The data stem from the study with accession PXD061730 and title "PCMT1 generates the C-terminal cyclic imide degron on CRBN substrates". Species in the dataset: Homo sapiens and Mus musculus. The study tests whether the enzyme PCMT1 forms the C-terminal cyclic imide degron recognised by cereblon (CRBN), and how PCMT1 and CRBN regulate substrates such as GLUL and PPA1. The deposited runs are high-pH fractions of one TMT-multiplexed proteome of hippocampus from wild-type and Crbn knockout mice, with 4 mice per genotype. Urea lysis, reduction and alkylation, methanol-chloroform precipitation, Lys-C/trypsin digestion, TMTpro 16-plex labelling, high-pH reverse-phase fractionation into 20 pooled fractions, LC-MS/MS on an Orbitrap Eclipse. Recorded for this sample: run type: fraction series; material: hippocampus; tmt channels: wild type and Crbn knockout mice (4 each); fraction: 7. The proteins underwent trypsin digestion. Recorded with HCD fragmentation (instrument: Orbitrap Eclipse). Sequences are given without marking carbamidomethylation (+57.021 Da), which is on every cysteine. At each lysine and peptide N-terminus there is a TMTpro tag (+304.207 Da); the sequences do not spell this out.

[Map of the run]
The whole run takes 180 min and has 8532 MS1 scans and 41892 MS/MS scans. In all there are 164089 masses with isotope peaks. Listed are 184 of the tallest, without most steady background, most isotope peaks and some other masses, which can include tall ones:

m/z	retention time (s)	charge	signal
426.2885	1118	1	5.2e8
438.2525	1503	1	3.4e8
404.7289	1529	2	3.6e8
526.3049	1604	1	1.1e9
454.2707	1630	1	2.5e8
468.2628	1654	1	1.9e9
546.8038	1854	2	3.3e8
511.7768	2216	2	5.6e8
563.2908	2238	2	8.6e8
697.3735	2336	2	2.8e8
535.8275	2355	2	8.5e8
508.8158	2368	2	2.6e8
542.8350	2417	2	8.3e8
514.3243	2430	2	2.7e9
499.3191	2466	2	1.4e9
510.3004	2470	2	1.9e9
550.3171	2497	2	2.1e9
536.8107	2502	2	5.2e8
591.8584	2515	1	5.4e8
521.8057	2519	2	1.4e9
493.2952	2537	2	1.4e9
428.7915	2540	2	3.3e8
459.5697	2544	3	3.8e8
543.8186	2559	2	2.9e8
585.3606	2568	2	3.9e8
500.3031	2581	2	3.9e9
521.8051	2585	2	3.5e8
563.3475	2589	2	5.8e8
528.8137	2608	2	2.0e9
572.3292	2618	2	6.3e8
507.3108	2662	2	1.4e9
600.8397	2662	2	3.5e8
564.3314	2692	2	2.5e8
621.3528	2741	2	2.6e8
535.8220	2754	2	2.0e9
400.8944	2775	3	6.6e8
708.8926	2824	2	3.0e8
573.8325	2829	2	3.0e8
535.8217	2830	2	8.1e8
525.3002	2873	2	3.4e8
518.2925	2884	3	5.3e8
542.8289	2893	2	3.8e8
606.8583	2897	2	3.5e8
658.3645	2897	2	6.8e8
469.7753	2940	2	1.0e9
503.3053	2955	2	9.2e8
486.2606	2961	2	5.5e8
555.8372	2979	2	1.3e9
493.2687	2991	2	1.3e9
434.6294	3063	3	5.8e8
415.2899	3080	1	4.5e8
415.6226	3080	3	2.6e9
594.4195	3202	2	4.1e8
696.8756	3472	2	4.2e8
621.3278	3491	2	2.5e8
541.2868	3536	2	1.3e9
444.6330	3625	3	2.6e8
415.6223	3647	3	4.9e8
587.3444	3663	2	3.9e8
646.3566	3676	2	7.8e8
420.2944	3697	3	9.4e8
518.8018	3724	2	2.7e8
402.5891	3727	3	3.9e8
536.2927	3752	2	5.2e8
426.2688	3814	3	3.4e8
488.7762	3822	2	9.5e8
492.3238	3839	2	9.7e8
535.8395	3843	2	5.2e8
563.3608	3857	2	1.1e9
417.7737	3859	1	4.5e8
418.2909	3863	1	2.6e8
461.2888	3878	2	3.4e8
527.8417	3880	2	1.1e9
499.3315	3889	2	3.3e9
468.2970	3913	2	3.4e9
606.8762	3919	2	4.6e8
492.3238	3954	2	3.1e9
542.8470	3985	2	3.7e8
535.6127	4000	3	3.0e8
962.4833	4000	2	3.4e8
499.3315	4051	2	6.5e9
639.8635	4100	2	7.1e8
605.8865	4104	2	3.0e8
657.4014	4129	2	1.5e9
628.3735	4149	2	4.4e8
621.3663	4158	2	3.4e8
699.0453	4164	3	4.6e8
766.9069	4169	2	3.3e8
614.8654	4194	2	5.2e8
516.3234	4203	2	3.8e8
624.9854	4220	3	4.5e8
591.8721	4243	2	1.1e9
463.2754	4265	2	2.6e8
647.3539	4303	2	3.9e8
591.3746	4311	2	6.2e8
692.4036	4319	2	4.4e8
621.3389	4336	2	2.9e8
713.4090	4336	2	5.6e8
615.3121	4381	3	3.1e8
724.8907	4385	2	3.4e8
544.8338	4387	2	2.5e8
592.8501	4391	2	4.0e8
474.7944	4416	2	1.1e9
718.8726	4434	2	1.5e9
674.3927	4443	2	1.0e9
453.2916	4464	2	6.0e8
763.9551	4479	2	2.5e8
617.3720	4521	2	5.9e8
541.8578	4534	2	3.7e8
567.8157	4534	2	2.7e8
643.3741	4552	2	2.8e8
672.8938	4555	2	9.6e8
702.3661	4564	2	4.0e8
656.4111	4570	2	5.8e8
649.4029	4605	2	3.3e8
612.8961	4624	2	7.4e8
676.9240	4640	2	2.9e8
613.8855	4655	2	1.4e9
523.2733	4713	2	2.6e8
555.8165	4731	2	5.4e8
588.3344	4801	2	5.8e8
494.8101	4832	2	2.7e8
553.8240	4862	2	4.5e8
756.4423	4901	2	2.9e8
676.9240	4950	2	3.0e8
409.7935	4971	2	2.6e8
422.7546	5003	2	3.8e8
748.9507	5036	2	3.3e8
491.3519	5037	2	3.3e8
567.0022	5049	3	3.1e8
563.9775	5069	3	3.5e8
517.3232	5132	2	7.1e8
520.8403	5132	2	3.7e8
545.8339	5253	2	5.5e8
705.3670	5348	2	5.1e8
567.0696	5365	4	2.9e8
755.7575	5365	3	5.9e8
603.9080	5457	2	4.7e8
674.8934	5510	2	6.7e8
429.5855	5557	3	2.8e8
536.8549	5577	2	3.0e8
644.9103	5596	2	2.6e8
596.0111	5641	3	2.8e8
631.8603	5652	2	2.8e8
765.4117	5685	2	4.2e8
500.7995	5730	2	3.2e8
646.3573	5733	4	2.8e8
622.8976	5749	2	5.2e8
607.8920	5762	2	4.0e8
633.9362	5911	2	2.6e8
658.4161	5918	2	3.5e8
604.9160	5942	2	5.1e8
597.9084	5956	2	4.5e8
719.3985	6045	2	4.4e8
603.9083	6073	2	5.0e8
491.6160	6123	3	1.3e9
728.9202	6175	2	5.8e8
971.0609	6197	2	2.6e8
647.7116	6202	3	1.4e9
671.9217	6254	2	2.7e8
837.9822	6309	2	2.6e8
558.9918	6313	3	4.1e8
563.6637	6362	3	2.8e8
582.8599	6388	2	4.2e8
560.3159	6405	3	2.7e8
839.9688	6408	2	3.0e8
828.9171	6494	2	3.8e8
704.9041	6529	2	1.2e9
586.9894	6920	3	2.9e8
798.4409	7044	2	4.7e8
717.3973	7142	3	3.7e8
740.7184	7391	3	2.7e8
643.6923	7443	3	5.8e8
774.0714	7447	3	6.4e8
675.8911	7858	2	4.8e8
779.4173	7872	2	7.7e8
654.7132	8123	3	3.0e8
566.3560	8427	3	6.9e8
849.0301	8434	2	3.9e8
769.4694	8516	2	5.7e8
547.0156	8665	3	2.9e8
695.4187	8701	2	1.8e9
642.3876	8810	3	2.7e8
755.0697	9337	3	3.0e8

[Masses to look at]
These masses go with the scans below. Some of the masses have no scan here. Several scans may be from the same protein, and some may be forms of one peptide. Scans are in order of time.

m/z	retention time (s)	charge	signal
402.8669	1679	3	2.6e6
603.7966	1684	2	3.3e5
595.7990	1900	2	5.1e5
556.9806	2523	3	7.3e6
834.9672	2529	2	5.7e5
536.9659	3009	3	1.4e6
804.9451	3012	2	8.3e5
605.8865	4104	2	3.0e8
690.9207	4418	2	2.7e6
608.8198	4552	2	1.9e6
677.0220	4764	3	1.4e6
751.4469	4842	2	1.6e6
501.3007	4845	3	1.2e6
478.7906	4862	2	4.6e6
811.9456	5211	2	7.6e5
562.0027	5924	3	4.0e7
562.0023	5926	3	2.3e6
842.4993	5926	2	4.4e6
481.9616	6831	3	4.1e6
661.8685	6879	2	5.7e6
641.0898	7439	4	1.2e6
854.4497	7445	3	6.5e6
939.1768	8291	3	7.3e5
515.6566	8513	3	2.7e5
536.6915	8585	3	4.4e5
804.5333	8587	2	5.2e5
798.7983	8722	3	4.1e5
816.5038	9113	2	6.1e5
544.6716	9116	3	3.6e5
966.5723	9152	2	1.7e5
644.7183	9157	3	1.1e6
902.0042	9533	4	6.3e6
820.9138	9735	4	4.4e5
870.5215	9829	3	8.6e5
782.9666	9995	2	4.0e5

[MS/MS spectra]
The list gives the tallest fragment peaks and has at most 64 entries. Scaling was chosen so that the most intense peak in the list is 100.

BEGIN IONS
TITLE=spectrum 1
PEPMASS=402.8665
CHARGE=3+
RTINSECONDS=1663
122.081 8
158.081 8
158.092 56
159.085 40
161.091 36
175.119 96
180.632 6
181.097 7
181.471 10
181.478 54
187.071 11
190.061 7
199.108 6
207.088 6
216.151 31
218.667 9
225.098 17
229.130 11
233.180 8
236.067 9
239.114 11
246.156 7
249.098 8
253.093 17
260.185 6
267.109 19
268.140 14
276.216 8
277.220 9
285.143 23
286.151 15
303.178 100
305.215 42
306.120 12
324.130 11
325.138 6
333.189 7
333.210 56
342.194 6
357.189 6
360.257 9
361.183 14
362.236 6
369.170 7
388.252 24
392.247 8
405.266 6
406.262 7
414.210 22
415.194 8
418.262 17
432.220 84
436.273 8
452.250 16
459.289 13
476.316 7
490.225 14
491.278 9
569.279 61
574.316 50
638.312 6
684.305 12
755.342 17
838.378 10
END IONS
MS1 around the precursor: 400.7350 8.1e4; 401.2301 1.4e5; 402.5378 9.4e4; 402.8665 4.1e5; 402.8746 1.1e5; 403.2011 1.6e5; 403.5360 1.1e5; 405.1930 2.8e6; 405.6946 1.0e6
Suggested sequence: M(+15.99)ADHEGAR, 99%
Marked peaks: [(175.119, "y1+"), (246.156, "y2+"), (303.178, "y3+"), (432.220, "y4+"), (569.279, "y5+"), (285.143, "y5++"), (684.305, "y6+"), (755.342, "y7+"), (452.250, "b1+"), (638.312, "b3+"), (158.092, "y1-NH3+"), (229.130, "y2-NH3+"), (286.151, "y3-NH3+"), (414.210, "y4-H2O+"), (415.194, "y4-NH3+"), (369.170, "y7-H2O++"), (459.289, "b2-CH4SO+"), (574.316, "b3-CH4SO+"), (187.071, "int. AD"), (225.098, "int. DH-CO"), (239.114, "int. HE-CO"), (249.098, "int. HE-H2O"), (253.093, "int. DH"), (267.109, "int. HE"), (324.130, "int. ADH"), (305.215, "cleaved tag")]

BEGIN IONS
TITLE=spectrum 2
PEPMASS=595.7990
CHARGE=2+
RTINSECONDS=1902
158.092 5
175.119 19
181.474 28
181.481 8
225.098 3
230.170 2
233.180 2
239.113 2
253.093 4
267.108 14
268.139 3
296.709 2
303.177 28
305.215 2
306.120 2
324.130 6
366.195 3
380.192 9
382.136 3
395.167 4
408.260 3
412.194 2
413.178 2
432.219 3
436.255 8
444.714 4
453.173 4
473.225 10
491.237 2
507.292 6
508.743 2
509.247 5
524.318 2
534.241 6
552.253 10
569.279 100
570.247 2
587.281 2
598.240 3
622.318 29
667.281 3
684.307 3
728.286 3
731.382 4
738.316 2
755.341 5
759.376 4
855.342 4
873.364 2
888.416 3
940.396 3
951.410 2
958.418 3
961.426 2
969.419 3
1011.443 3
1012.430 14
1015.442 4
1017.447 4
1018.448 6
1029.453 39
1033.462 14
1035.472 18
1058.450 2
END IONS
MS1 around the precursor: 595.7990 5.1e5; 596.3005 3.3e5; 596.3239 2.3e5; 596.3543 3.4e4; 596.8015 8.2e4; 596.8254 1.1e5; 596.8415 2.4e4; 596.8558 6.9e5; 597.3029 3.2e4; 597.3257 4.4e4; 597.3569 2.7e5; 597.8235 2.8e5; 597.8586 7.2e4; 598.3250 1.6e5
Against scan 1, the neutral mass is about 15.99 Da lighter. Shared peaks include scan 1's y1+, y3+, y4+, y5+, y6+ and y7+. Shifted by that mass: that scan's b1+ to 436.255, b3+ to 622.318.
Suggested sequence: MADHEGAR, 99%
Marked peaks: [(175.119, "y1+"), (303.177, "y3+"), (432.219, "y4+"), (569.279, "y5+"), (684.307, "y6+"), (755.341, "y7+"), (436.255, "b1+"), (507.292, "b2+"), (622.318, "b3+"), (759.376, "b4+"), (380.192, "b4++"), (888.416, "b5+"), (444.714, "b5++"), (473.225, "b6++"), (508.743, "b7++"), (158.092, "y1-NH3+"), (552.253, "y5-NH3+"), (667.281, "y6-NH3+"), (738.316, "y7-NH3+"), (408.260, "a1+"), (731.382, "a4+"), (587.281, "precursor-NH3++"), (225.098, "int. DH-CO"), (239.113, "int. HE-CO"), (253.093, "int. DH"), (267.108, "int. HE"), (324.130, "int. ADH"), (382.136, "int. DHE"), (395.167, "int. HEGA"), (453.173, "int. ADHE"), (305.215, "cleaved tag")]

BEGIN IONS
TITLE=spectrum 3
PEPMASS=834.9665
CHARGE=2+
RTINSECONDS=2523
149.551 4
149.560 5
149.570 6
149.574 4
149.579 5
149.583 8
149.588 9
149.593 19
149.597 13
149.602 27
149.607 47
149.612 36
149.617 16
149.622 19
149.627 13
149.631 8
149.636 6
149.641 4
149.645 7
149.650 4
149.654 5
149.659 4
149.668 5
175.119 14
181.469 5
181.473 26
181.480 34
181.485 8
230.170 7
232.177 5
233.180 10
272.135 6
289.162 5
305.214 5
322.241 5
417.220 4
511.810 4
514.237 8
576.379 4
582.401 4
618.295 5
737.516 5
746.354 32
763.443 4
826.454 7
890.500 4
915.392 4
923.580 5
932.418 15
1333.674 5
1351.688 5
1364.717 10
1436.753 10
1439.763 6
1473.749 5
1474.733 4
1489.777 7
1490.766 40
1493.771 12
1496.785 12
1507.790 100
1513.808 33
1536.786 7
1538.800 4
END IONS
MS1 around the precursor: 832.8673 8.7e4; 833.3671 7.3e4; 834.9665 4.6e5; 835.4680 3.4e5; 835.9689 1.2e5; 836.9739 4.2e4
Suggested sequence: KGEGASNQNR, 90%
Marked peaks: [(175.119, "y1+"), (289.162, "y2+"), (417.220, "y3+"), (618.295, "y5+"), (746.354, "y7+"), (932.418, "y9+"), (737.516, "b1+"), (923.580, "b3+"), (272.135, "y2-NH3+"), (514.237, "y4-NH3+"), (915.392, "y9-NH3+"), (826.454, "precursor-NH3++"), (305.214, "cleaved tag")]

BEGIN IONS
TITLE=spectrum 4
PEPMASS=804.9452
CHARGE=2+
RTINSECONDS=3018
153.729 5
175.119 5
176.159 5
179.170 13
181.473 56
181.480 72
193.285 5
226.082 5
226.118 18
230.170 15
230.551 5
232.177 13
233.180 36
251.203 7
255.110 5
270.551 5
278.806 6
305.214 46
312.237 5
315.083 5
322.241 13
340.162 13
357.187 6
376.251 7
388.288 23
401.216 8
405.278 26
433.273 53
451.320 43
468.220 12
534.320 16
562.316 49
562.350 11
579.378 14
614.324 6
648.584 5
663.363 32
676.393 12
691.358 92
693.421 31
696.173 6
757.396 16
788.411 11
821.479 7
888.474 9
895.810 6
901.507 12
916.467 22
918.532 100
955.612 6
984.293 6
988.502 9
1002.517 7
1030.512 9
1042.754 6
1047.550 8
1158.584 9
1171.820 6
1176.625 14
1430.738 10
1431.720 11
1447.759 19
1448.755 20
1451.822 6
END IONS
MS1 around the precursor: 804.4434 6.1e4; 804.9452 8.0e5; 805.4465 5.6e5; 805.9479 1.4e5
Suggested sequence: QEEPQNQK, 99%
Marked peaks: [(451.320, "y1+"), (579.378, "y2+"), (693.421, "y3+"), (821.479, "y4+"), (918.532, "y5+"), (1176.625, "y7+"), (433.273, "b1+"), (562.316, "b2+"), (691.358, "b3+"), (788.411, "b4+"), (916.467, "b5+"), (1030.512, "b6+"), (562.350, "y2-NH3+"), (676.393, "y3-NH3+"), (901.507, "y5-NH3+"), (405.278, "a1+"), (534.320, "a2+"), (663.363, "a3+"), (888.474, "a5+"), (1002.517, "a6+"), (226.118, "int. PQ"), (340.162, "int. PQN"), (468.220, "int. PQNQ"), (305.214, "cleaved tag")]

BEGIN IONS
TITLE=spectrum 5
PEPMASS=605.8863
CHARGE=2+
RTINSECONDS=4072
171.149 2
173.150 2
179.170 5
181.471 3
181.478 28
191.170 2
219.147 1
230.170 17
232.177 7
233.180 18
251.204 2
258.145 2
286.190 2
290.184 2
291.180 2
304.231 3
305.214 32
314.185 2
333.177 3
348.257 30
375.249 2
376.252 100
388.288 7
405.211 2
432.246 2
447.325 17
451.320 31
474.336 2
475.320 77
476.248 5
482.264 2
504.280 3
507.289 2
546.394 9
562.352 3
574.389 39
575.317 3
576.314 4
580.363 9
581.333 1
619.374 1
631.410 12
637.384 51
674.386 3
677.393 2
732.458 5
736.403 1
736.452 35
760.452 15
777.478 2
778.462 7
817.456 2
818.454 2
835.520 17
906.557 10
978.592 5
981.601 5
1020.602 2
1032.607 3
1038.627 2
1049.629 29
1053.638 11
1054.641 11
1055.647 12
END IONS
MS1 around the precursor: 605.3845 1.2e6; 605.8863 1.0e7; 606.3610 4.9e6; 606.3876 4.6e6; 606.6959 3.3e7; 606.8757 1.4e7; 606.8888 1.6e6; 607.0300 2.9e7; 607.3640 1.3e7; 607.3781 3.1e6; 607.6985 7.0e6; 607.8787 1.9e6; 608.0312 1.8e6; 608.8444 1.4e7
Suggested sequence: not identified

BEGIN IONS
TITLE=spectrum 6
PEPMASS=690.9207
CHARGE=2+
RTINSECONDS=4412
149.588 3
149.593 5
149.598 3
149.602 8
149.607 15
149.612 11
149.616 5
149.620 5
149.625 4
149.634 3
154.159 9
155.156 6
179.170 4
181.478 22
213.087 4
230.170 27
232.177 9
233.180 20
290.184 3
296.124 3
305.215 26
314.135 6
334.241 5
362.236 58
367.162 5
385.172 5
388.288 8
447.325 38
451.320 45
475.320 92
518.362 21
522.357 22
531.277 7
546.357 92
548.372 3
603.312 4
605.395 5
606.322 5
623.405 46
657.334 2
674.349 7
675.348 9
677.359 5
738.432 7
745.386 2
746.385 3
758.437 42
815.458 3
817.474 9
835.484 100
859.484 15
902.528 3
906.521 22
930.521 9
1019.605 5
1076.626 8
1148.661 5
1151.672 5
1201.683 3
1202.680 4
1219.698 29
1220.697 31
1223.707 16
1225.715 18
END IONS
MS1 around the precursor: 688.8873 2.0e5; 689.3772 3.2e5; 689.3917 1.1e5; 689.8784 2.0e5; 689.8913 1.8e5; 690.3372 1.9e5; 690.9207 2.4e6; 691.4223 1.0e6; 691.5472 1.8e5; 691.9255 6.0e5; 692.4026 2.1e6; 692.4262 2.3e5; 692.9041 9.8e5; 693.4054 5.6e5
Suggested sequence: GLAPDTAK, 99%
Marked peaks: [(451.320, "y1+"), (522.357, "y2+"), (623.405, "y3+"), (738.432, "y4+"), (835.484, "y5+"), (906.521, "y6+"), (1019.605, "y7+"), (362.236, "b1+"), (475.320, "b2+"), (546.357, "b3+"), (758.437, "b5+"), (859.484, "b6+"), (930.521, "b7+"), (605.395, "y3-H2O+"), (817.474, "y5-H2O+"), (334.241, "a1+"), (447.325, "a2+"), (518.362, "a3+"), (902.528, "a7+"), (213.087, "int. PD"), (296.124, "int. PDT-H2O"), (314.135, "int. PDT"), (385.172, "int. APDT"), (305.215, "cleaved tag")]

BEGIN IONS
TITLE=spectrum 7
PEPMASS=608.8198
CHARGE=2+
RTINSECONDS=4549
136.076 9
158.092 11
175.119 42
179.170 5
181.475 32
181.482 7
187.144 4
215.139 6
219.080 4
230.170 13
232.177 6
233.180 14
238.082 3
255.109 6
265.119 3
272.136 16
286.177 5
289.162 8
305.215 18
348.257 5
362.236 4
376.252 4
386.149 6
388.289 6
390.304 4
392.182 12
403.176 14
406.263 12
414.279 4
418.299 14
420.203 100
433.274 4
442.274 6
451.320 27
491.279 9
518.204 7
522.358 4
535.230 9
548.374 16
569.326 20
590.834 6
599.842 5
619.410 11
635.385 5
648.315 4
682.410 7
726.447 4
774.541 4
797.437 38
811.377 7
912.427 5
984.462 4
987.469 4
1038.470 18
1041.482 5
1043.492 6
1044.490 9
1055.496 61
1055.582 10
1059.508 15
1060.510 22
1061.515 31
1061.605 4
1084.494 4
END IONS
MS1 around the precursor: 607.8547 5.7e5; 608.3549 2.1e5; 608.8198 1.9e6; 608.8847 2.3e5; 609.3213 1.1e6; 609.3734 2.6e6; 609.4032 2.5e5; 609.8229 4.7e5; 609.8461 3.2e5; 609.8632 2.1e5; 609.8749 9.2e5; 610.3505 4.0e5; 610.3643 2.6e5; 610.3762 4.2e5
Suggested sequence: TYLDMNR, 99%
Marked peaks: [(175.119, "y1+"), (289.162, "y2+"), (420.203, "y3+"), (535.230, "y4+"), (648.315, "y5+"), (811.377, "y6+"), (406.263, "b1+"), (569.326, "b2+"), (682.410, "b3+"), (797.437, "b4+"), (158.092, "y1-NH3+"), (272.136, "y2-NH3+"), (403.176, "y3-NH3+"), (518.204, "y4-NH3+"), (392.182, "int. YLD"), (136.076, "Y immonium"), (305.215, "cleaved tag")]

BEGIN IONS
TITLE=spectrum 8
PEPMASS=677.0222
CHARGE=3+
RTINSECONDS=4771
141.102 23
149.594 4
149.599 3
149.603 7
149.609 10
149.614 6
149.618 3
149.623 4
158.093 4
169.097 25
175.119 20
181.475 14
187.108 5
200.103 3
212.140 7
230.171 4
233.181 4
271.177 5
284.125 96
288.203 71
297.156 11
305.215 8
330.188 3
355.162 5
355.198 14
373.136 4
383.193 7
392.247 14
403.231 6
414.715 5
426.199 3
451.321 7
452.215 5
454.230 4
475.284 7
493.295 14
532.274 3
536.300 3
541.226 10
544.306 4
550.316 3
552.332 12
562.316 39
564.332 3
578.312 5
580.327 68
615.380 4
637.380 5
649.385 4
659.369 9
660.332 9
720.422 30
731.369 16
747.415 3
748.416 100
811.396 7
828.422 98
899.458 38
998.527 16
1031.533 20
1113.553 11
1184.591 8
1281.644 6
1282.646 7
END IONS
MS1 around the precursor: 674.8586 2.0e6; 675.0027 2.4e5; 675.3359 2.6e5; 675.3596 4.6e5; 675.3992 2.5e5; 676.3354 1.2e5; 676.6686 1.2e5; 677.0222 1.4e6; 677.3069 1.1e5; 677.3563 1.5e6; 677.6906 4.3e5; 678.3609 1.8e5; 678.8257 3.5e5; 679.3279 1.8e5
Suggested sequence: STSPAPADVAPAQEDLR, 99%
Marked peaks: [(175.119, "y1+"), (288.203, "y2+"), (403.231, "y3+"), (532.274, "y4+"), (660.332, "y5+"), (731.369, "y6+"), (828.422, "y7+"), (414.715, "y7++"), (899.458, "y8+"), (998.527, "y9+"), (1113.553, "y10+"), (1184.591, "y11+"), (1281.644, "y12+"), (392.247, "b1+"), (493.295, "b2+"), (580.327, "b3+"), (748.416, "b5+"), (1031.533, "b8+"), (158.093, "y1-NH3+"), (271.177, "y2-NH3+"), (811.396, "y7-NH3+"), (475.284, "b2-H2O+"), (562.316, "b3-H2O+"), (659.369, "b4-H2O+"), (552.332, "a3+"), (720.422, "a5+"), (141.102, "int. PA-CO"), (169.097, "int. PA"), (200.103, "int. AQ"), (284.125, "int. PAD"), (297.156, "int. PAQ"), (355.162, "int. APAD"), (373.136, "int. QED"), (383.193, "int. PADV"), (426.199, "int. PAQE"), (452.215, "int. PAPAD"), (454.230, "int. PADVA"), (541.226, "int. PAQED"), (305.215, "cleaved tag"), (1282.646, "y12+ isotope")]

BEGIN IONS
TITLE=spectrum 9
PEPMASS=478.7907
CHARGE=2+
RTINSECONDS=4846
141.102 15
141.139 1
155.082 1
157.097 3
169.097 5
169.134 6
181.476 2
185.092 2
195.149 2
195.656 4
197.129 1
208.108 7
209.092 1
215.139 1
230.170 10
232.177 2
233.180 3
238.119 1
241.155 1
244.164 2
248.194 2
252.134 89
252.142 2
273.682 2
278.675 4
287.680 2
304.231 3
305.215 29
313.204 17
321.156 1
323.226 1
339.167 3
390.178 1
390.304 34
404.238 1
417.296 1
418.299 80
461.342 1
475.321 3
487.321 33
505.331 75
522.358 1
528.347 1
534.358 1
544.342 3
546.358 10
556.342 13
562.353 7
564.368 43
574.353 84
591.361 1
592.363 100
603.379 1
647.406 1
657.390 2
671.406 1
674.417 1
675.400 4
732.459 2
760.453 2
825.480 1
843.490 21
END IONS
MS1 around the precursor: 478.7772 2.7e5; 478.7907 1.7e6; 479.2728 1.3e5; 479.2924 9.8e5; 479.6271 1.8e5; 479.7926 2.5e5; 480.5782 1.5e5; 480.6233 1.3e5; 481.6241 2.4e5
Suggested sequence: unassigned

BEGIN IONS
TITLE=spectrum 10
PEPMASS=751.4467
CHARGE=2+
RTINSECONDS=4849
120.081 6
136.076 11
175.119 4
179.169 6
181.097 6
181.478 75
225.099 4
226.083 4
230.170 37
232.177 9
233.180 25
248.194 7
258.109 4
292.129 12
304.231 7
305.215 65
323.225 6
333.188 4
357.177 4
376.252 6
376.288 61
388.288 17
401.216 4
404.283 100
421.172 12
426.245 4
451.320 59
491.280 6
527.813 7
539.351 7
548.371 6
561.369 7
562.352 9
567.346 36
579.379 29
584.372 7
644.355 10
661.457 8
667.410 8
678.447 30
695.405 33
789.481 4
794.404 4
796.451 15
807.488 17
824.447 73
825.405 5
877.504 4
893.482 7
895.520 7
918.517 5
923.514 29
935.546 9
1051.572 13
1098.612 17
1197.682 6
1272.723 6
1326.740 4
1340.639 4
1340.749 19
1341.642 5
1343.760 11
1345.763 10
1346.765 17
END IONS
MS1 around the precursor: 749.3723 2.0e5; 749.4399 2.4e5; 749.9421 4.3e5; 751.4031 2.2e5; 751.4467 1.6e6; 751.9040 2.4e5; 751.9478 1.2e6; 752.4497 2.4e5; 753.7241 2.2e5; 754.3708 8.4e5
Suggested sequence: VYQEVQK, 99%
Marked peaks: [(451.320, "y1+"), (579.379, "y2+"), (678.447, "y3+"), (807.488, "y4+"), (935.546, "y5+"), (1098.612, "y6+"), (404.283, "b1+"), (567.346, "b2+"), (695.405, "b3+"), (824.447, "b4+"), (923.514, "b5+"), (1051.572, "b6+"), (561.369, "y2-H2O+"), (562.352, "y2-NH3+"), (789.481, "y4-H2O+"), (918.517, "y5-NH3+"), (376.288, "a1+"), (539.351, "a2+"), (667.410, "a3+"), (796.451, "a4+"), (895.520, "a5+"), (258.109, "int. QE"), (292.129, "int. YQ"), (357.177, "int. QEV"), (421.172, "int. YQE"), (136.076, "Y immonium"), (305.215, "cleaved tag")]

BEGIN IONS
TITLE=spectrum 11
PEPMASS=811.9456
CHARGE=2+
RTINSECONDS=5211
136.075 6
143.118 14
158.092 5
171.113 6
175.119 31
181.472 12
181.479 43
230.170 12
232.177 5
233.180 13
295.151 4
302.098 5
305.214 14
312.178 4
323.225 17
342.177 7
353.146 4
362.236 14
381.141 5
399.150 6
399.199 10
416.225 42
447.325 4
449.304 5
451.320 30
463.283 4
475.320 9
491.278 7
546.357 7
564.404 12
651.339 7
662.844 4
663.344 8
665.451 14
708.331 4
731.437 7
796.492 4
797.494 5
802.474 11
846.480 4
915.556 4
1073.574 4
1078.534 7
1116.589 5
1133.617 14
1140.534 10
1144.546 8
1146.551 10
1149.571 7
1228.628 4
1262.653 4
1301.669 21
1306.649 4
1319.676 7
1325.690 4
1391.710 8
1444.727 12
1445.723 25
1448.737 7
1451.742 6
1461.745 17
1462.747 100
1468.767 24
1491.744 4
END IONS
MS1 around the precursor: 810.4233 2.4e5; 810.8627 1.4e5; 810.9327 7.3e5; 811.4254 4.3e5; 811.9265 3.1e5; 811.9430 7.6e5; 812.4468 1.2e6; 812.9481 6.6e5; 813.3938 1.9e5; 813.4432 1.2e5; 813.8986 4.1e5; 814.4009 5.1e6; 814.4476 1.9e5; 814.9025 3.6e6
Suggested sequence: GLAGQALYEGPSR, 99%
Marked peaks: [(175.119, "y1+"), (416.225, "y4+"), (708.331, "y6+"), (362.236, "b1+"), (475.320, "b2+"), (546.357, "b3+"), (731.437, "b5+"), (802.474, "b6+"), (915.556, "b7+"), (158.092, "y1-NH3+"), (342.177, "y3-NH3+"), (399.199, "y4-NH3+"), (447.325, "a2+"), (136.075, "Y immonium"), (305.214, "cleaved tag")]

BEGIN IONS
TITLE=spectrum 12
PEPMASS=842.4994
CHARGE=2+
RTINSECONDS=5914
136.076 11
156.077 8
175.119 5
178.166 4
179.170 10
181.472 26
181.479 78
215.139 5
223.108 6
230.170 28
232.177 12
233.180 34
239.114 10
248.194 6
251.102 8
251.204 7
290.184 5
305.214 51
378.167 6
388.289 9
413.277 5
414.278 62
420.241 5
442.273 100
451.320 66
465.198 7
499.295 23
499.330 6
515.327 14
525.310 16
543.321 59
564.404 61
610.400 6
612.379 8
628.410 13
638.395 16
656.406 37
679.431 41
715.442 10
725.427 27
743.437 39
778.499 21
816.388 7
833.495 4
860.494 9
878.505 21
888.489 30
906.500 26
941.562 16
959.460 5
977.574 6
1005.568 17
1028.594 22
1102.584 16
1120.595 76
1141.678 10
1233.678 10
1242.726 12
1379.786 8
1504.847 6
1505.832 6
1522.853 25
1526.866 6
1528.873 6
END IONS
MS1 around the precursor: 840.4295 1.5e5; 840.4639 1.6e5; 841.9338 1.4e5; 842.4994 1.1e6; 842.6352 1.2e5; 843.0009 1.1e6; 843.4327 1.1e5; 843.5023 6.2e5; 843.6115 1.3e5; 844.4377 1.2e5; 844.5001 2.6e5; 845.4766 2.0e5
Suggested sequence: HTLSYVDIK, 99%
Marked peaks: [(451.320, "y1+"), (564.404, "y2+"), (679.431, "y3+"), (778.499, "y4+"), (941.562, "y5+"), (1028.594, "y6+"), (1141.678, "y7+"), (1242.726, "y8+"), (442.273, "b1+"), (543.321, "b2+"), (656.406, "b3+"), (743.437, "b4+"), (906.500, "b5+"), (1005.568, "b6+"), (1120.595, "b7+"), (1233.678, "b8+"), (525.310, "b2-H2O+"), (638.395, "b3-H2O+"), (725.427, "b4-H2O+"), (888.489, "b5-H2O+"), (1102.584, "b7-H2O+"), (414.278, "a1+"), (515.327, "a2+"), (628.410, "a3+"), (715.442, "a4+"), (878.505, "a5+"), (977.574, "a6+"), (833.495, "precursor-H2O++"), (215.139, "int. TL"), (223.108, "int. SY-CO"), (251.102, "int. SY"), (378.167, "int. YVD"), (465.198, "int. SYVD"), (136.076, "Y immonium"), (305.214, "cleaved tag")]

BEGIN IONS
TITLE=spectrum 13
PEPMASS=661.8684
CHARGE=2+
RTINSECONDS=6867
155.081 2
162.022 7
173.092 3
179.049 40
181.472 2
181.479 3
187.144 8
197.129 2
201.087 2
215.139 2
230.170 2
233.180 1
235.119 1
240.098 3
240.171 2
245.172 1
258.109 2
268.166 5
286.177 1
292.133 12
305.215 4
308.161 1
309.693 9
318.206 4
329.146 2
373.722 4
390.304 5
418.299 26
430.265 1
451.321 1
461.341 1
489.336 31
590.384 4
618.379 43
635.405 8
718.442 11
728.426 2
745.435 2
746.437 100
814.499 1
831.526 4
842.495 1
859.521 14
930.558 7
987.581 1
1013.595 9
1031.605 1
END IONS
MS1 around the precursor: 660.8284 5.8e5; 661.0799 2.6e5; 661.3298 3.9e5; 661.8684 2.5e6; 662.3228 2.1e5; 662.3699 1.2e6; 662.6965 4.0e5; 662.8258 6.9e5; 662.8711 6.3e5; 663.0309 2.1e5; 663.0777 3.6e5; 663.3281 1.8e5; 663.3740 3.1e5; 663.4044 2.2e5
Suggested sequence: LAEQIATLC, 99%
Marked peaks: [(179.049, "y1+"), (292.133, "y2+"), (418.299, "b1+"), (489.336, "b2+"), (618.379, "b3+"), (746.437, "b4+"), (859.521, "b5+"), (930.558, "b6+"), (1031.605, "b7+"), (728.426, "b4-H2O+"), (842.495, "b5-NH3+"), (1013.595, "b7-H2O+"), (390.304, "a1+"), (461.341, "a2+"), (590.384, "a3+"), (718.442, "a4+"), (831.526, "a5+"), (155.081, "int. AT-H2O"), (173.092, "int. AT"), (187.144, "int. TL-CO"), (197.129, "int. TL-H2O"), (201.087, "int. AE"), (215.139, "int. TL"), (240.098, "int. EQ-H2O"), (258.109, "int. EQ"), (268.166, "int. IAT-H2O"), (286.177, "int. IAT"), (329.146, "int. AEQ"), (305.215, "cleaved tag")]

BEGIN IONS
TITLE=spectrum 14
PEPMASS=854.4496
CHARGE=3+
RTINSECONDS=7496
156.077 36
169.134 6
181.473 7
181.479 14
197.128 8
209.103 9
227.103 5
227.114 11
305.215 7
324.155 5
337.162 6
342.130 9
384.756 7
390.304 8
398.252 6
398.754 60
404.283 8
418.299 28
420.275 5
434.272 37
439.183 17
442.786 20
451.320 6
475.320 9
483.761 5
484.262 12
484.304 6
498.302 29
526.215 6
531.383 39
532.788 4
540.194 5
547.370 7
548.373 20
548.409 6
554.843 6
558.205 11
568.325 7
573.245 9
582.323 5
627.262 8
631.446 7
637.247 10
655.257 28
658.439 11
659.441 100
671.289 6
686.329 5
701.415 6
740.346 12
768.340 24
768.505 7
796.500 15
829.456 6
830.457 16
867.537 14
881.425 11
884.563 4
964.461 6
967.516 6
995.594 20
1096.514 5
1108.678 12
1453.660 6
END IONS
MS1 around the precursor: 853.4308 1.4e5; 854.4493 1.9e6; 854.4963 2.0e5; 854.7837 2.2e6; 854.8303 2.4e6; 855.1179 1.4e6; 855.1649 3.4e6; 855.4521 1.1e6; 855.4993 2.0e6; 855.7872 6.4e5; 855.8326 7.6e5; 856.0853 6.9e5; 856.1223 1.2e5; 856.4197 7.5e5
Suggested sequence: LIQHAQIPPEDSEIITNMAH, 99%
Marked peaks: [(156.077, "y1+"), (227.114, "y2+"), (573.245, "y5+"), (686.329, "y6+"), (1453.660, "y13+"), (418.299, "b1+"), (531.383, "b2+"), (659.441, "b3+"), (796.500, "b4+"), (398.754, "b4++"), (867.537, "b5+"), (434.272, "b5++"), (995.594, "b6+"), (498.302, "b6++"), (1108.678, "b7+"), (554.843, "b7++"), (209.103, "y2-H2O+"), (390.304, "a1+"), (631.446, "a3+"), (768.505, "a4+"), (227.103, "int. PE"), (324.155, "int. PPE"), (337.162, "int. QHA"), (342.130, "int. PED"), (439.183, "int. PPED"), (526.215, "int. PPEDS"), (558.205, "int. PEDSE"), (655.257, "int. PPEDSE"), (671.289, "int. PEDSEI"), (305.215, "cleaved tag")]

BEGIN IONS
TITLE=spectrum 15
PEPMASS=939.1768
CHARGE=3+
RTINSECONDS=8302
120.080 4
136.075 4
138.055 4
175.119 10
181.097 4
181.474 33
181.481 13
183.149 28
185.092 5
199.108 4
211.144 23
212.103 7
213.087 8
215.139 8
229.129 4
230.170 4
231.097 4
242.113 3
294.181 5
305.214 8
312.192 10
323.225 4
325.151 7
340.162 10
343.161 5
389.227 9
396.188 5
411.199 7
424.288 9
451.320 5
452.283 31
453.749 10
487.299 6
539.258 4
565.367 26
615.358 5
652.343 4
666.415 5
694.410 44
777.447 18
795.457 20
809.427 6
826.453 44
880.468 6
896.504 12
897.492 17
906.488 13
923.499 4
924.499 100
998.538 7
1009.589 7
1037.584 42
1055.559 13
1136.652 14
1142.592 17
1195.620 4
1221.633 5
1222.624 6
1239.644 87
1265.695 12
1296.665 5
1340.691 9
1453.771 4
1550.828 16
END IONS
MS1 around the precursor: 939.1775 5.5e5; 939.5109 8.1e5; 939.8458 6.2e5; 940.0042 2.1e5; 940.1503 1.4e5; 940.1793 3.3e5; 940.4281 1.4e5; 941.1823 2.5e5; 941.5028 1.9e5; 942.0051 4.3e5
Suggested sequence: FLETELVEPLTPSGTAPNQAQLR, 99%
Marked peaks: [(175.119, "y1+"), (487.299, "y4+"), (615.358, "y5+"), (826.453, "y7+"), (897.492, "y8+"), (998.538, "y9+"), (1055.559, "y10+"), (1142.592, "y11+"), (1239.644, "y12+"), (1340.691, "y13+"), (1453.771, "y14+"), (1550.828, "y15+"), (452.283, "b1+"), (565.367, "b2+"), (694.410, "b3+"), (795.457, "b4+"), (924.499, "b5+"), (1037.584, "b6+"), (1136.652, "b7+"), (1265.695, "b8+"), (809.427, "y7-NH3+"), (880.468, "y8-NH3+"), (1221.633, "y12-H2O+"), (1222.624, "y12-NH3+"), (777.447, "b4-H2O+"), (906.488, "b5-H2O+"), (424.288, "a1+"), (666.415, "a3+"), (896.504, "a5+"), (1009.589, "a6+"), (181.097, "int. TP-H2O"), (183.149, "int. PL-CO"), (185.092, "int. PS"), (199.108, "int. TP"), (211.144, "int. PL"), (212.103, "int. PN"), (213.087, "int. ET-H2O"), (215.139, "int. LT"), (231.097, "int. ET"), (242.113, "int. PSG"), (294.181, "int. PLT-H2O"), (312.192, "int. PLT"), (340.162, "int. PNQ"), (343.161, "int. TPSG"), (411.199, "int. APNQ"), (539.258, "int. PNQAQ"), (652.343, "int. PNQAQL"), (120.080, "F immonium"), (305.214, "cleaved tag")]

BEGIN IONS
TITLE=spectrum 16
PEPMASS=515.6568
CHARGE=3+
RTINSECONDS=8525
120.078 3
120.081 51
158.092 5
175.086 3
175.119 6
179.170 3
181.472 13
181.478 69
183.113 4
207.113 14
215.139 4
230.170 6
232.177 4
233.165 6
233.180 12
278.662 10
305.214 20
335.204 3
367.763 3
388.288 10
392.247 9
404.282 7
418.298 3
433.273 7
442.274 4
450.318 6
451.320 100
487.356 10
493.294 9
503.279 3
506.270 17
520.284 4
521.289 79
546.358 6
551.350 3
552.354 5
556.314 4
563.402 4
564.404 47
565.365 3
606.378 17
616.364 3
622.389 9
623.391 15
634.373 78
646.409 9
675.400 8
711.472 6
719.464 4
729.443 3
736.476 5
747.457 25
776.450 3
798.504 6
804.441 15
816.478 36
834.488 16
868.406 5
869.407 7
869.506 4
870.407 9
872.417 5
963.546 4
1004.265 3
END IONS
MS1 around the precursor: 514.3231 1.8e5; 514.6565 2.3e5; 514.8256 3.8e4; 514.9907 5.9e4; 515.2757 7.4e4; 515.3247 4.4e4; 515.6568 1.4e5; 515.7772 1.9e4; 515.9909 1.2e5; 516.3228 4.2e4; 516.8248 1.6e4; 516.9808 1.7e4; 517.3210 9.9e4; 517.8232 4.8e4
Suggested sequence: SELLSFIK, 98%
Marked peaks: [(451.320, "y1+"), (564.404, "y2+"), (711.472, "y3+"), (798.504, "y4+"), (392.247, "b1+"), (521.289, "b2+"), (634.373, "b3+"), (747.457, "b4+"), (834.488, "b5+"), (503.279, "b2-H2O+"), (616.364, "b3-H2O+"), (729.443, "b4-H2O+"), (816.478, "b5-H2O+"), (963.546, "b6-H2O+"), (493.294, "a2+"), (606.378, "a3+"), (719.464, "a4+"), (120.081, "F immonium"), (305.214, "cleaved tag")]

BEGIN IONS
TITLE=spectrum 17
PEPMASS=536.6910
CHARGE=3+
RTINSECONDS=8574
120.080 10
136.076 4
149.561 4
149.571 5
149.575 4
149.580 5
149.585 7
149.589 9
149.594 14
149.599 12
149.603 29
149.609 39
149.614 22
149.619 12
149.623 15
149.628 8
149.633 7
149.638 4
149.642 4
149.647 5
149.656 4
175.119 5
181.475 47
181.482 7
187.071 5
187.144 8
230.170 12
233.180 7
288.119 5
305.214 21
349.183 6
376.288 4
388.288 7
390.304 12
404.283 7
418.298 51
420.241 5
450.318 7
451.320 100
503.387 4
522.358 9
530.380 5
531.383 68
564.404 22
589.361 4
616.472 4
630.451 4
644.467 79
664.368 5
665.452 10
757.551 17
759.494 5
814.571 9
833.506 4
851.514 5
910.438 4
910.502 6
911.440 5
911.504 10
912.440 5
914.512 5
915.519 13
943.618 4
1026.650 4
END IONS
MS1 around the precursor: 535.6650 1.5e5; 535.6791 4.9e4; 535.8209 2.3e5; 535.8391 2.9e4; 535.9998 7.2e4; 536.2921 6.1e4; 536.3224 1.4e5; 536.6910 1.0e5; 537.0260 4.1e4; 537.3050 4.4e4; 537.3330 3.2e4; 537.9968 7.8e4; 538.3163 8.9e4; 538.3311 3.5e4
Suggested sequence: LILIGETIK, 99%
Marked peaks: [(451.320, "y1+"), (564.404, "y2+"), (665.452, "y3+"), (851.514, "y5+"), (418.298, "b1+"), (531.383, "b2+"), (644.467, "b3+"), (757.551, "b4+"), (814.571, "b5+"), (943.618, "b6+"), (833.506, "y5-H2O+"), (1026.650, "b7-H2O+"), (390.304, "a1+"), (503.387, "a2+"), (616.472, "a3+"), (187.071, "int. GE"), (288.119, "int. GET"), (305.214, "cleaved tag")]

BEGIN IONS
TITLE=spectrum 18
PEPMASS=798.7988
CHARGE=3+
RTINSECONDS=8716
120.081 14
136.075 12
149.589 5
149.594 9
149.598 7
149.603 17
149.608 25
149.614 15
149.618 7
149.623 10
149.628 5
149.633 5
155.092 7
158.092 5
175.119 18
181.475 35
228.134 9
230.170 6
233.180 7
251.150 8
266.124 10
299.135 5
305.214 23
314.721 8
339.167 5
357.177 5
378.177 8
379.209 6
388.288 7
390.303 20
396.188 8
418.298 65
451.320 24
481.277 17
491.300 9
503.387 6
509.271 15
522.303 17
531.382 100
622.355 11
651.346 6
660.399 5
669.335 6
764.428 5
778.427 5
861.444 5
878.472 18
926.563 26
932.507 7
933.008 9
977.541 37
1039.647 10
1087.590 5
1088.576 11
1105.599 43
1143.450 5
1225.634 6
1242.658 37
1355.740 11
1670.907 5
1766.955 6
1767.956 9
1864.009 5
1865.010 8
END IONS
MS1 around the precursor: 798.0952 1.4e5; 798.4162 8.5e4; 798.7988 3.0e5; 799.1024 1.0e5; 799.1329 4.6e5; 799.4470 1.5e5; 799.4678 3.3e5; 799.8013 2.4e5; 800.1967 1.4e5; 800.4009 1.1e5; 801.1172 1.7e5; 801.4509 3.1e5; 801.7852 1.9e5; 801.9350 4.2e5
Suggested sequence: IIPPGSGIIHQVNLEYLAR, 99%
Marked peaks: [(175.119, "y1+"), (522.303, "y4+"), (651.346, "y5+"), (764.428, "y6+"), (878.472, "y7+"), (977.541, "y8+"), (1105.599, "y9+"), (1242.658, "y10+"), (1355.740, "y11+"), (1766.955, "y16+"), (1864.009, "y17+"), (932.507, "y17++"), (418.298, "b1+"), (531.382, "b2+"), (926.563, "b7+"), (1039.647, "b8+"), (158.092, "y1-NH3+"), (861.444, "y7-NH3+"), (1087.590, "y9-H2O+"), (1088.576, "y9-NH3+"), (1225.634, "y10-NH3+"), (390.303, "a1+"), (503.387, "a2+"), (228.134, "int. QV"), (251.150, "int. IH"), (266.124, "int. HQ"), (299.135, "int. PGSG"), (339.167, "int. PPGS"), (357.177, "int. NLE"), (379.209, "int. IHQ"), (396.188, "int. PPGSG"), (509.271, "int. PPGSGI"), (136.075, "Y immonium"), (305.214, "cleaved tag"), (933.008, "y17++ isotope"), (1767.956, "y16+ isotope"), (1865.010, "y17+ isotope")]

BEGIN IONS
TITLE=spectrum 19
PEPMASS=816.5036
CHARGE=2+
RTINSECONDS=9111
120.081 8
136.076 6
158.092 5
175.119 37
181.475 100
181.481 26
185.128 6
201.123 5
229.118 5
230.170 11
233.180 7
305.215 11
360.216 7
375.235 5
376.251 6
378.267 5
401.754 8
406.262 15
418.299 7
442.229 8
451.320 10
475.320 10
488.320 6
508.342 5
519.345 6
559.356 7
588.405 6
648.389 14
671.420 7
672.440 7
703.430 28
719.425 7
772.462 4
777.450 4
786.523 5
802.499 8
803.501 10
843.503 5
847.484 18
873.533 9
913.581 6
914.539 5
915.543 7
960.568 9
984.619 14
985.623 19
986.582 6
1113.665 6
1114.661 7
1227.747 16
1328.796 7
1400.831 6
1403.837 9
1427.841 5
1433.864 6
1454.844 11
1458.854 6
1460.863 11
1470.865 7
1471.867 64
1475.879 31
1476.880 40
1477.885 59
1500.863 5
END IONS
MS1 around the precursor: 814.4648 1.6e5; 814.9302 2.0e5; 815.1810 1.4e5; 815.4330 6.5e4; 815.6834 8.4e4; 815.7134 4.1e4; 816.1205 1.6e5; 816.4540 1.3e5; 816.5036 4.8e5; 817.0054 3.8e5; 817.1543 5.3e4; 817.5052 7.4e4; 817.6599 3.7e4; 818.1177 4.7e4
Suggested sequence: TLEAQIIALTVR, 99%
Marked peaks: [(175.119, "y1+"), (375.235, "y3+"), (488.320, "y4+"), (559.356, "y5+"), (672.440, "y6+"), (913.581, "y8+"), (984.619, "y9+"), (1113.665, "y10+"), (406.262, "b1+"), (519.345, "b2+"), (648.389, "b3+"), (719.425, "b4+"), (847.484, "b5+"), (960.568, "b6+"), (158.092, "y1-NH3+"), (378.267, "a1+"), (442.229, "int. LEAQ"), (305.215, "cleaved tag"), (1114.661, "y10+ isotope")]
Likely also present: AVLDVAETGTEAAAATGVIGGIR [z=3] - b2+ 475.320, b3+ 588.405, y7+ 671.420, b4+ 703.430, y8+ 772.462, b5+ 802.499, y9+ 843.503, b6+ 873.533, y10+ 914.539

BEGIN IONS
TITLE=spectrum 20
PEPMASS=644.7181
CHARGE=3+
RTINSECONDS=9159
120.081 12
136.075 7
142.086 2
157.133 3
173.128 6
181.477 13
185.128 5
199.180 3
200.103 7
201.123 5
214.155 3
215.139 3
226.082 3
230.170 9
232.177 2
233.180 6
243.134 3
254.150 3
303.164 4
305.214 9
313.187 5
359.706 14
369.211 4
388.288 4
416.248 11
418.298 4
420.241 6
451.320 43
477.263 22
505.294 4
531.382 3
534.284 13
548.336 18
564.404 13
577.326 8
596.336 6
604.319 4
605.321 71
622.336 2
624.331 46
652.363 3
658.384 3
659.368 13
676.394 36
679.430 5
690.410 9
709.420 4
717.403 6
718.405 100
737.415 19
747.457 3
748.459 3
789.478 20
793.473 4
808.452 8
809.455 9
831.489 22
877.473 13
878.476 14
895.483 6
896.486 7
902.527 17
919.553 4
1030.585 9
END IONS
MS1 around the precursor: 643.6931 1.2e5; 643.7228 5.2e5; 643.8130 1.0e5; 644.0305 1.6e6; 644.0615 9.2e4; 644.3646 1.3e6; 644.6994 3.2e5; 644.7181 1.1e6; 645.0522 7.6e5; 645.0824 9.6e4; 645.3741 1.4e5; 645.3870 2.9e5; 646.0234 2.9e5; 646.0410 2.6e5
Suggested sequence: DNALLAQLIQD(-18.01)K, 90%
Marked peaks: [(451.320, "y1+"), (548.336, "y2+"), (676.394, "y3+"), (789.478, "y4+"), (420.241, "b1+"), (534.284, "b2+"), (605.321, "b3+"), (718.405, "b4+"), (831.489, "b5+"), (902.527, "b6+"), (1030.585, "b7+"), (658.384, "y3-H2O+"), (659.368, "y3-NH3+"), (577.326, "a3+"), (690.410, "a4+"), (157.133, "int. AL-CO"), (185.128, "int. AL"), (200.103, "int. AQ"), (226.082, "int. QD(-18.01)"), (313.187, "int. LAQ"), (305.214, "cleaved tag")]

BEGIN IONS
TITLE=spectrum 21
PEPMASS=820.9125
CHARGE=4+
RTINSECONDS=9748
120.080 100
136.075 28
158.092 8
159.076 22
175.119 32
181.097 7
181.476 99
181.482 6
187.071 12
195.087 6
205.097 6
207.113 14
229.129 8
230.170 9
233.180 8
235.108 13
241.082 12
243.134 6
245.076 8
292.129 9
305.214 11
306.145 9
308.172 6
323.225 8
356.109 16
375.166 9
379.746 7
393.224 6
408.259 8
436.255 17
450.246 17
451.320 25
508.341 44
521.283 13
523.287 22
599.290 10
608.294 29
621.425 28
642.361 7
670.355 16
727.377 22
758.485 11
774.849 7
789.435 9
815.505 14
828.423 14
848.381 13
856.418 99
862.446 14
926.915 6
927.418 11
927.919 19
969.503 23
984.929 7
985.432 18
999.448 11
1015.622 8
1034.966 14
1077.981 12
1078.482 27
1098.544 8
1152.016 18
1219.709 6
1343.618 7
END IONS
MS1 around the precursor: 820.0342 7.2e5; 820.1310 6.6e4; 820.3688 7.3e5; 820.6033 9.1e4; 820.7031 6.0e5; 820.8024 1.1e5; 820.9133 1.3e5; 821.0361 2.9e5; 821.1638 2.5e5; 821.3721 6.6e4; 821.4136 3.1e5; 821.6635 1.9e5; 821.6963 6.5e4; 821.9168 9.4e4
Suggested sequence: MSFGEIEEDAYQEDLGFSLGHLGK, 99%
Marked peaks: [(451.320, "y1+"), (508.341, "y2+"), (621.425, "y3+"), (758.485, "y4+"), (379.746, "y4++"), (815.505, "y5+"), (408.259, "y5++"), (1015.622, "y7+"), (1219.709, "y9+"), (436.255, "b1+"), (523.287, "b2+"), (670.355, "b3+"), (727.377, "b4+"), (856.418, "b5+"), (969.503, "b6+"), (1098.544, "b7+"), (642.361, "a3+"), (828.423, "a5+"), (159.076, "int. GE-CO"), (187.071, "int. GE"), (195.087, "int. GH"), (205.097, "int. FG"), (207.113, "int. SF-CO"), (235.108, "int. SF"), (243.134, "int. EI"), (245.076, "int. ED"), (292.129, "int. YQ"), (308.172, "int. LGH"), (120.080, "F immonium"), (136.075, "Y immonium"), (305.214, "cleaved tag")]

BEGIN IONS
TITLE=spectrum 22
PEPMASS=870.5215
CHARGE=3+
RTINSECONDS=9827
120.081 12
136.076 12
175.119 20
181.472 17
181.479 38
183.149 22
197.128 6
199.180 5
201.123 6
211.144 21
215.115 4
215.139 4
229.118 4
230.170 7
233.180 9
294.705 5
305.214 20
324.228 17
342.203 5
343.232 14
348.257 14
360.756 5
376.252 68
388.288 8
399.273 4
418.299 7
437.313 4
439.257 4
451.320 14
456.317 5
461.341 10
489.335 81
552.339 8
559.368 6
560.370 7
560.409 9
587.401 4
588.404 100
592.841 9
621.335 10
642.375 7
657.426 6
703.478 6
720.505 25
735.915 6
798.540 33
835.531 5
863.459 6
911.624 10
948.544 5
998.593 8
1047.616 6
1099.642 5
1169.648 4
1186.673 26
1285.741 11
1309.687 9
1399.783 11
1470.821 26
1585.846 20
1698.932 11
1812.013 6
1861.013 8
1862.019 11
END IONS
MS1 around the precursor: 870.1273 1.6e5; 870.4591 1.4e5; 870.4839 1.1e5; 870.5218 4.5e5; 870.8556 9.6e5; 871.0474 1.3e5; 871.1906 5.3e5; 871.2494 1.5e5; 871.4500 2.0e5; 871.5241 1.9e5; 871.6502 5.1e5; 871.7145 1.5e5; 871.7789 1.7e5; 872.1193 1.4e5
Suggested sequence: AIVPILLDANVSTYDKIR, 99%
Marked peaks: [(175.119, "y1+"), (720.505, "y3+"), (360.756, "y3++"), (835.531, "y4+"), (998.593, "y5+"), (1099.642, "y6+"), (1186.673, "y7+"), (1285.741, "y8+"), (1399.783, "y9+"), (1470.821, "y10+"), (735.915, "y10++"), (1585.846, "y11+"), (1698.932, "y12+"), (1812.013, "y13+"), (376.252, "b1+"), (489.335, "b2+"), (588.404, "b3+"), (798.540, "b5+"), (911.624, "b6+"), (703.478, "y3-NH3+"), (1169.648, "y7-NH3+"), (348.257, "a1+"), (461.341, "a2+"), (560.409, "a3+"), (183.149, "int. PI-CO"), (197.128, "int. VP"), (201.123, "int. LD-CO"), (211.144, "int. PI"), (229.118, "int. LD"), (324.228, "int. PIL"), (342.203, "int. LLD"), (437.313, "int. PILL"), (552.339, "int. PILLD"), (136.076, "Y immonium"), (305.214, "cleaved tag")]

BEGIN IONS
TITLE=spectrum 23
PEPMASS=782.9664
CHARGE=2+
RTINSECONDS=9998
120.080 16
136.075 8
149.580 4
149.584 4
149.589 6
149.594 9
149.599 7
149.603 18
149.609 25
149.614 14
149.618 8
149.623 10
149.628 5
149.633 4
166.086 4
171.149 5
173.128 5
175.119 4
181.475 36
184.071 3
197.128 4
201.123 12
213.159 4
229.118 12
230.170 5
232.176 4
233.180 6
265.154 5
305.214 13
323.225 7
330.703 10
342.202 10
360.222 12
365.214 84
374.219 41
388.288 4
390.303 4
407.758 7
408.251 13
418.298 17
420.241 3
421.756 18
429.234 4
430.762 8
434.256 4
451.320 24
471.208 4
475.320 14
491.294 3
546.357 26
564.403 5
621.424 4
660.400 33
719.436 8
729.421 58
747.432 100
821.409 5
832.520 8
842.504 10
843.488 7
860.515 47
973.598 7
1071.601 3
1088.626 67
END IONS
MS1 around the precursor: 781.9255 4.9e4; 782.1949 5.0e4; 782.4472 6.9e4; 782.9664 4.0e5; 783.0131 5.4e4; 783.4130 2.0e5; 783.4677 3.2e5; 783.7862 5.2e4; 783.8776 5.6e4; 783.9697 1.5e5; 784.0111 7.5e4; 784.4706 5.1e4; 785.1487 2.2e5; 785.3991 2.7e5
Suggested sequence: LGANSLLDLVVF, 99%
Marked peaks: [(166.086, "y1+"), (265.154, "y2+"), (418.298, "b1+"), (475.320, "b2+"), (546.357, "b3+"), (660.400, "b4+"), (747.432, "b5+"), (860.515, "b6+"), (973.598, "b7+"), (1088.626, "b8+"), (729.421, "b5-H2O+"), (842.504, "b6-H2O+"), (843.488, "b6-NH3+"), (1071.601, "b8-NH3+"), (390.303, "a1+"), (719.436, "a5+"), (832.520, "a6+"), (173.128, "int. SL-CO"), (201.123, "int. SL"), (213.159, "int. LV"), (229.118, "int. LD"), (342.202, "int. LLD"), (429.234, "int. SLLD"), (120.080, "F immonium"), (305.214, "cleaved tag")]

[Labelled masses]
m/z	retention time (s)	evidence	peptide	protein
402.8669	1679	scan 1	M(+15.99)ADHEGAR	Strn3
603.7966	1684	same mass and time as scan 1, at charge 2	M(+15.99)ADHEGAR	Strn3
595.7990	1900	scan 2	MADHEGAR	Strn3
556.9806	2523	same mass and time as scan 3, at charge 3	KGEGASNQNR	Rrbp1
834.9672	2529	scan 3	KGEGASNQNR	Rrbp1
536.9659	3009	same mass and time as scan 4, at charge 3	QEEPQNQK	Pml
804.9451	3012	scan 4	QEEPQNQK	Pml
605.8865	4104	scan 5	no label	-
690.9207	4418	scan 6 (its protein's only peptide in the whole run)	GLAPDTAK	Sash1 (rests on one peptide)
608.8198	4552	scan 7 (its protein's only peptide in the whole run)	TYLDMNR	Vps18 (rests on one peptide)
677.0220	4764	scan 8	STSPAPADVAPAQEDLR	G3bp1
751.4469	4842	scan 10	VYQEVQK	Mrps15
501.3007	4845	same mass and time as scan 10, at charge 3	VYQEVQK	Mrps15
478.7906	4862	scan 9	no label	-
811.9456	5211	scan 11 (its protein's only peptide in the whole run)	GLAGQALYEGPSR	Kcnt1 (rests on one peptide)
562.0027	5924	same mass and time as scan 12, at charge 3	HTLSYVDIK	Sdha
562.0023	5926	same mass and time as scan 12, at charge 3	HTLSYVDIK	Sdha
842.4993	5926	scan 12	HTLSYVDIK	Sdha
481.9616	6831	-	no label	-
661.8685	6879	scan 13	LAEQIATLC	Stxbp1
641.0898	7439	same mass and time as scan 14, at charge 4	LIQHAQIPPEDSEIITNMAH	Stxbp1
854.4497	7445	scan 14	LIQHAQIPPEDSEIITNMAH	Stxbp1
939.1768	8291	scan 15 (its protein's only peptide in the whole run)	FLETELVEPLTPSGTAPNQAQLR	Erbb4 (rests on one peptide)
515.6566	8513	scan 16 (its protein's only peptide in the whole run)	SELLSFIK	Ints8 (rests on one peptide)
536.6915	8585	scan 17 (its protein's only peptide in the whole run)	LILIGETIK	Ptgs1 (or a close relative) (rests on one peptide)
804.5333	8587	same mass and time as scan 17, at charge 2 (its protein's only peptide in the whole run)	LILIGETIK	Ptgs1 (or a close relative) (rests on one peptide)
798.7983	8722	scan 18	IIPPGSGIIHQVNLEYLAR	Aco1
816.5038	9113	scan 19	TLEAQIIALTVR	Mrps15
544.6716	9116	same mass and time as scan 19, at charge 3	TLEAQIIALTVR	Mrps15
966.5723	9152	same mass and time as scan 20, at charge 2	DNALLAQLIQD(-18.01)K	Stxbp1
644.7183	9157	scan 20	DNALLAQLIQD(-18.01)K	Stxbp1
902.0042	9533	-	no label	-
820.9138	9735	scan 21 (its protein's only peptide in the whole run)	MSFGEIEEDAYQEDLGFSLGHLGK	Prpf31 (rests on one peptide)
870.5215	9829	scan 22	AIVPILLDANVSTYDKIR	Stxbp1
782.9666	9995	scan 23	LGANSLLDLVVF	Sdha

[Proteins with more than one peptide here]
- Scans 10 and 19: 2 peptides of Small ribosomal subunit protein uS15m (Mrps15, Q9DC71). These scans cover residues 125-136 and 214-220 of its 258 residues.
- Scans 12 and 23: 2 peptides of Succinate dehydrogenase [ubiquinone] flavoprotein subunit, mitochondrial (Sdha, Q8K2B3). These scans cover residues 452-463 and 625-633 of its 664 residues.
- Scans 13, 14, 20 and 22: 4 peptides of Syntaxin-binding protein 1 (Stxbp1, O08599). These scans cover residues 172-180, 197-208, 389-406 and 426-445 of its 594 residues.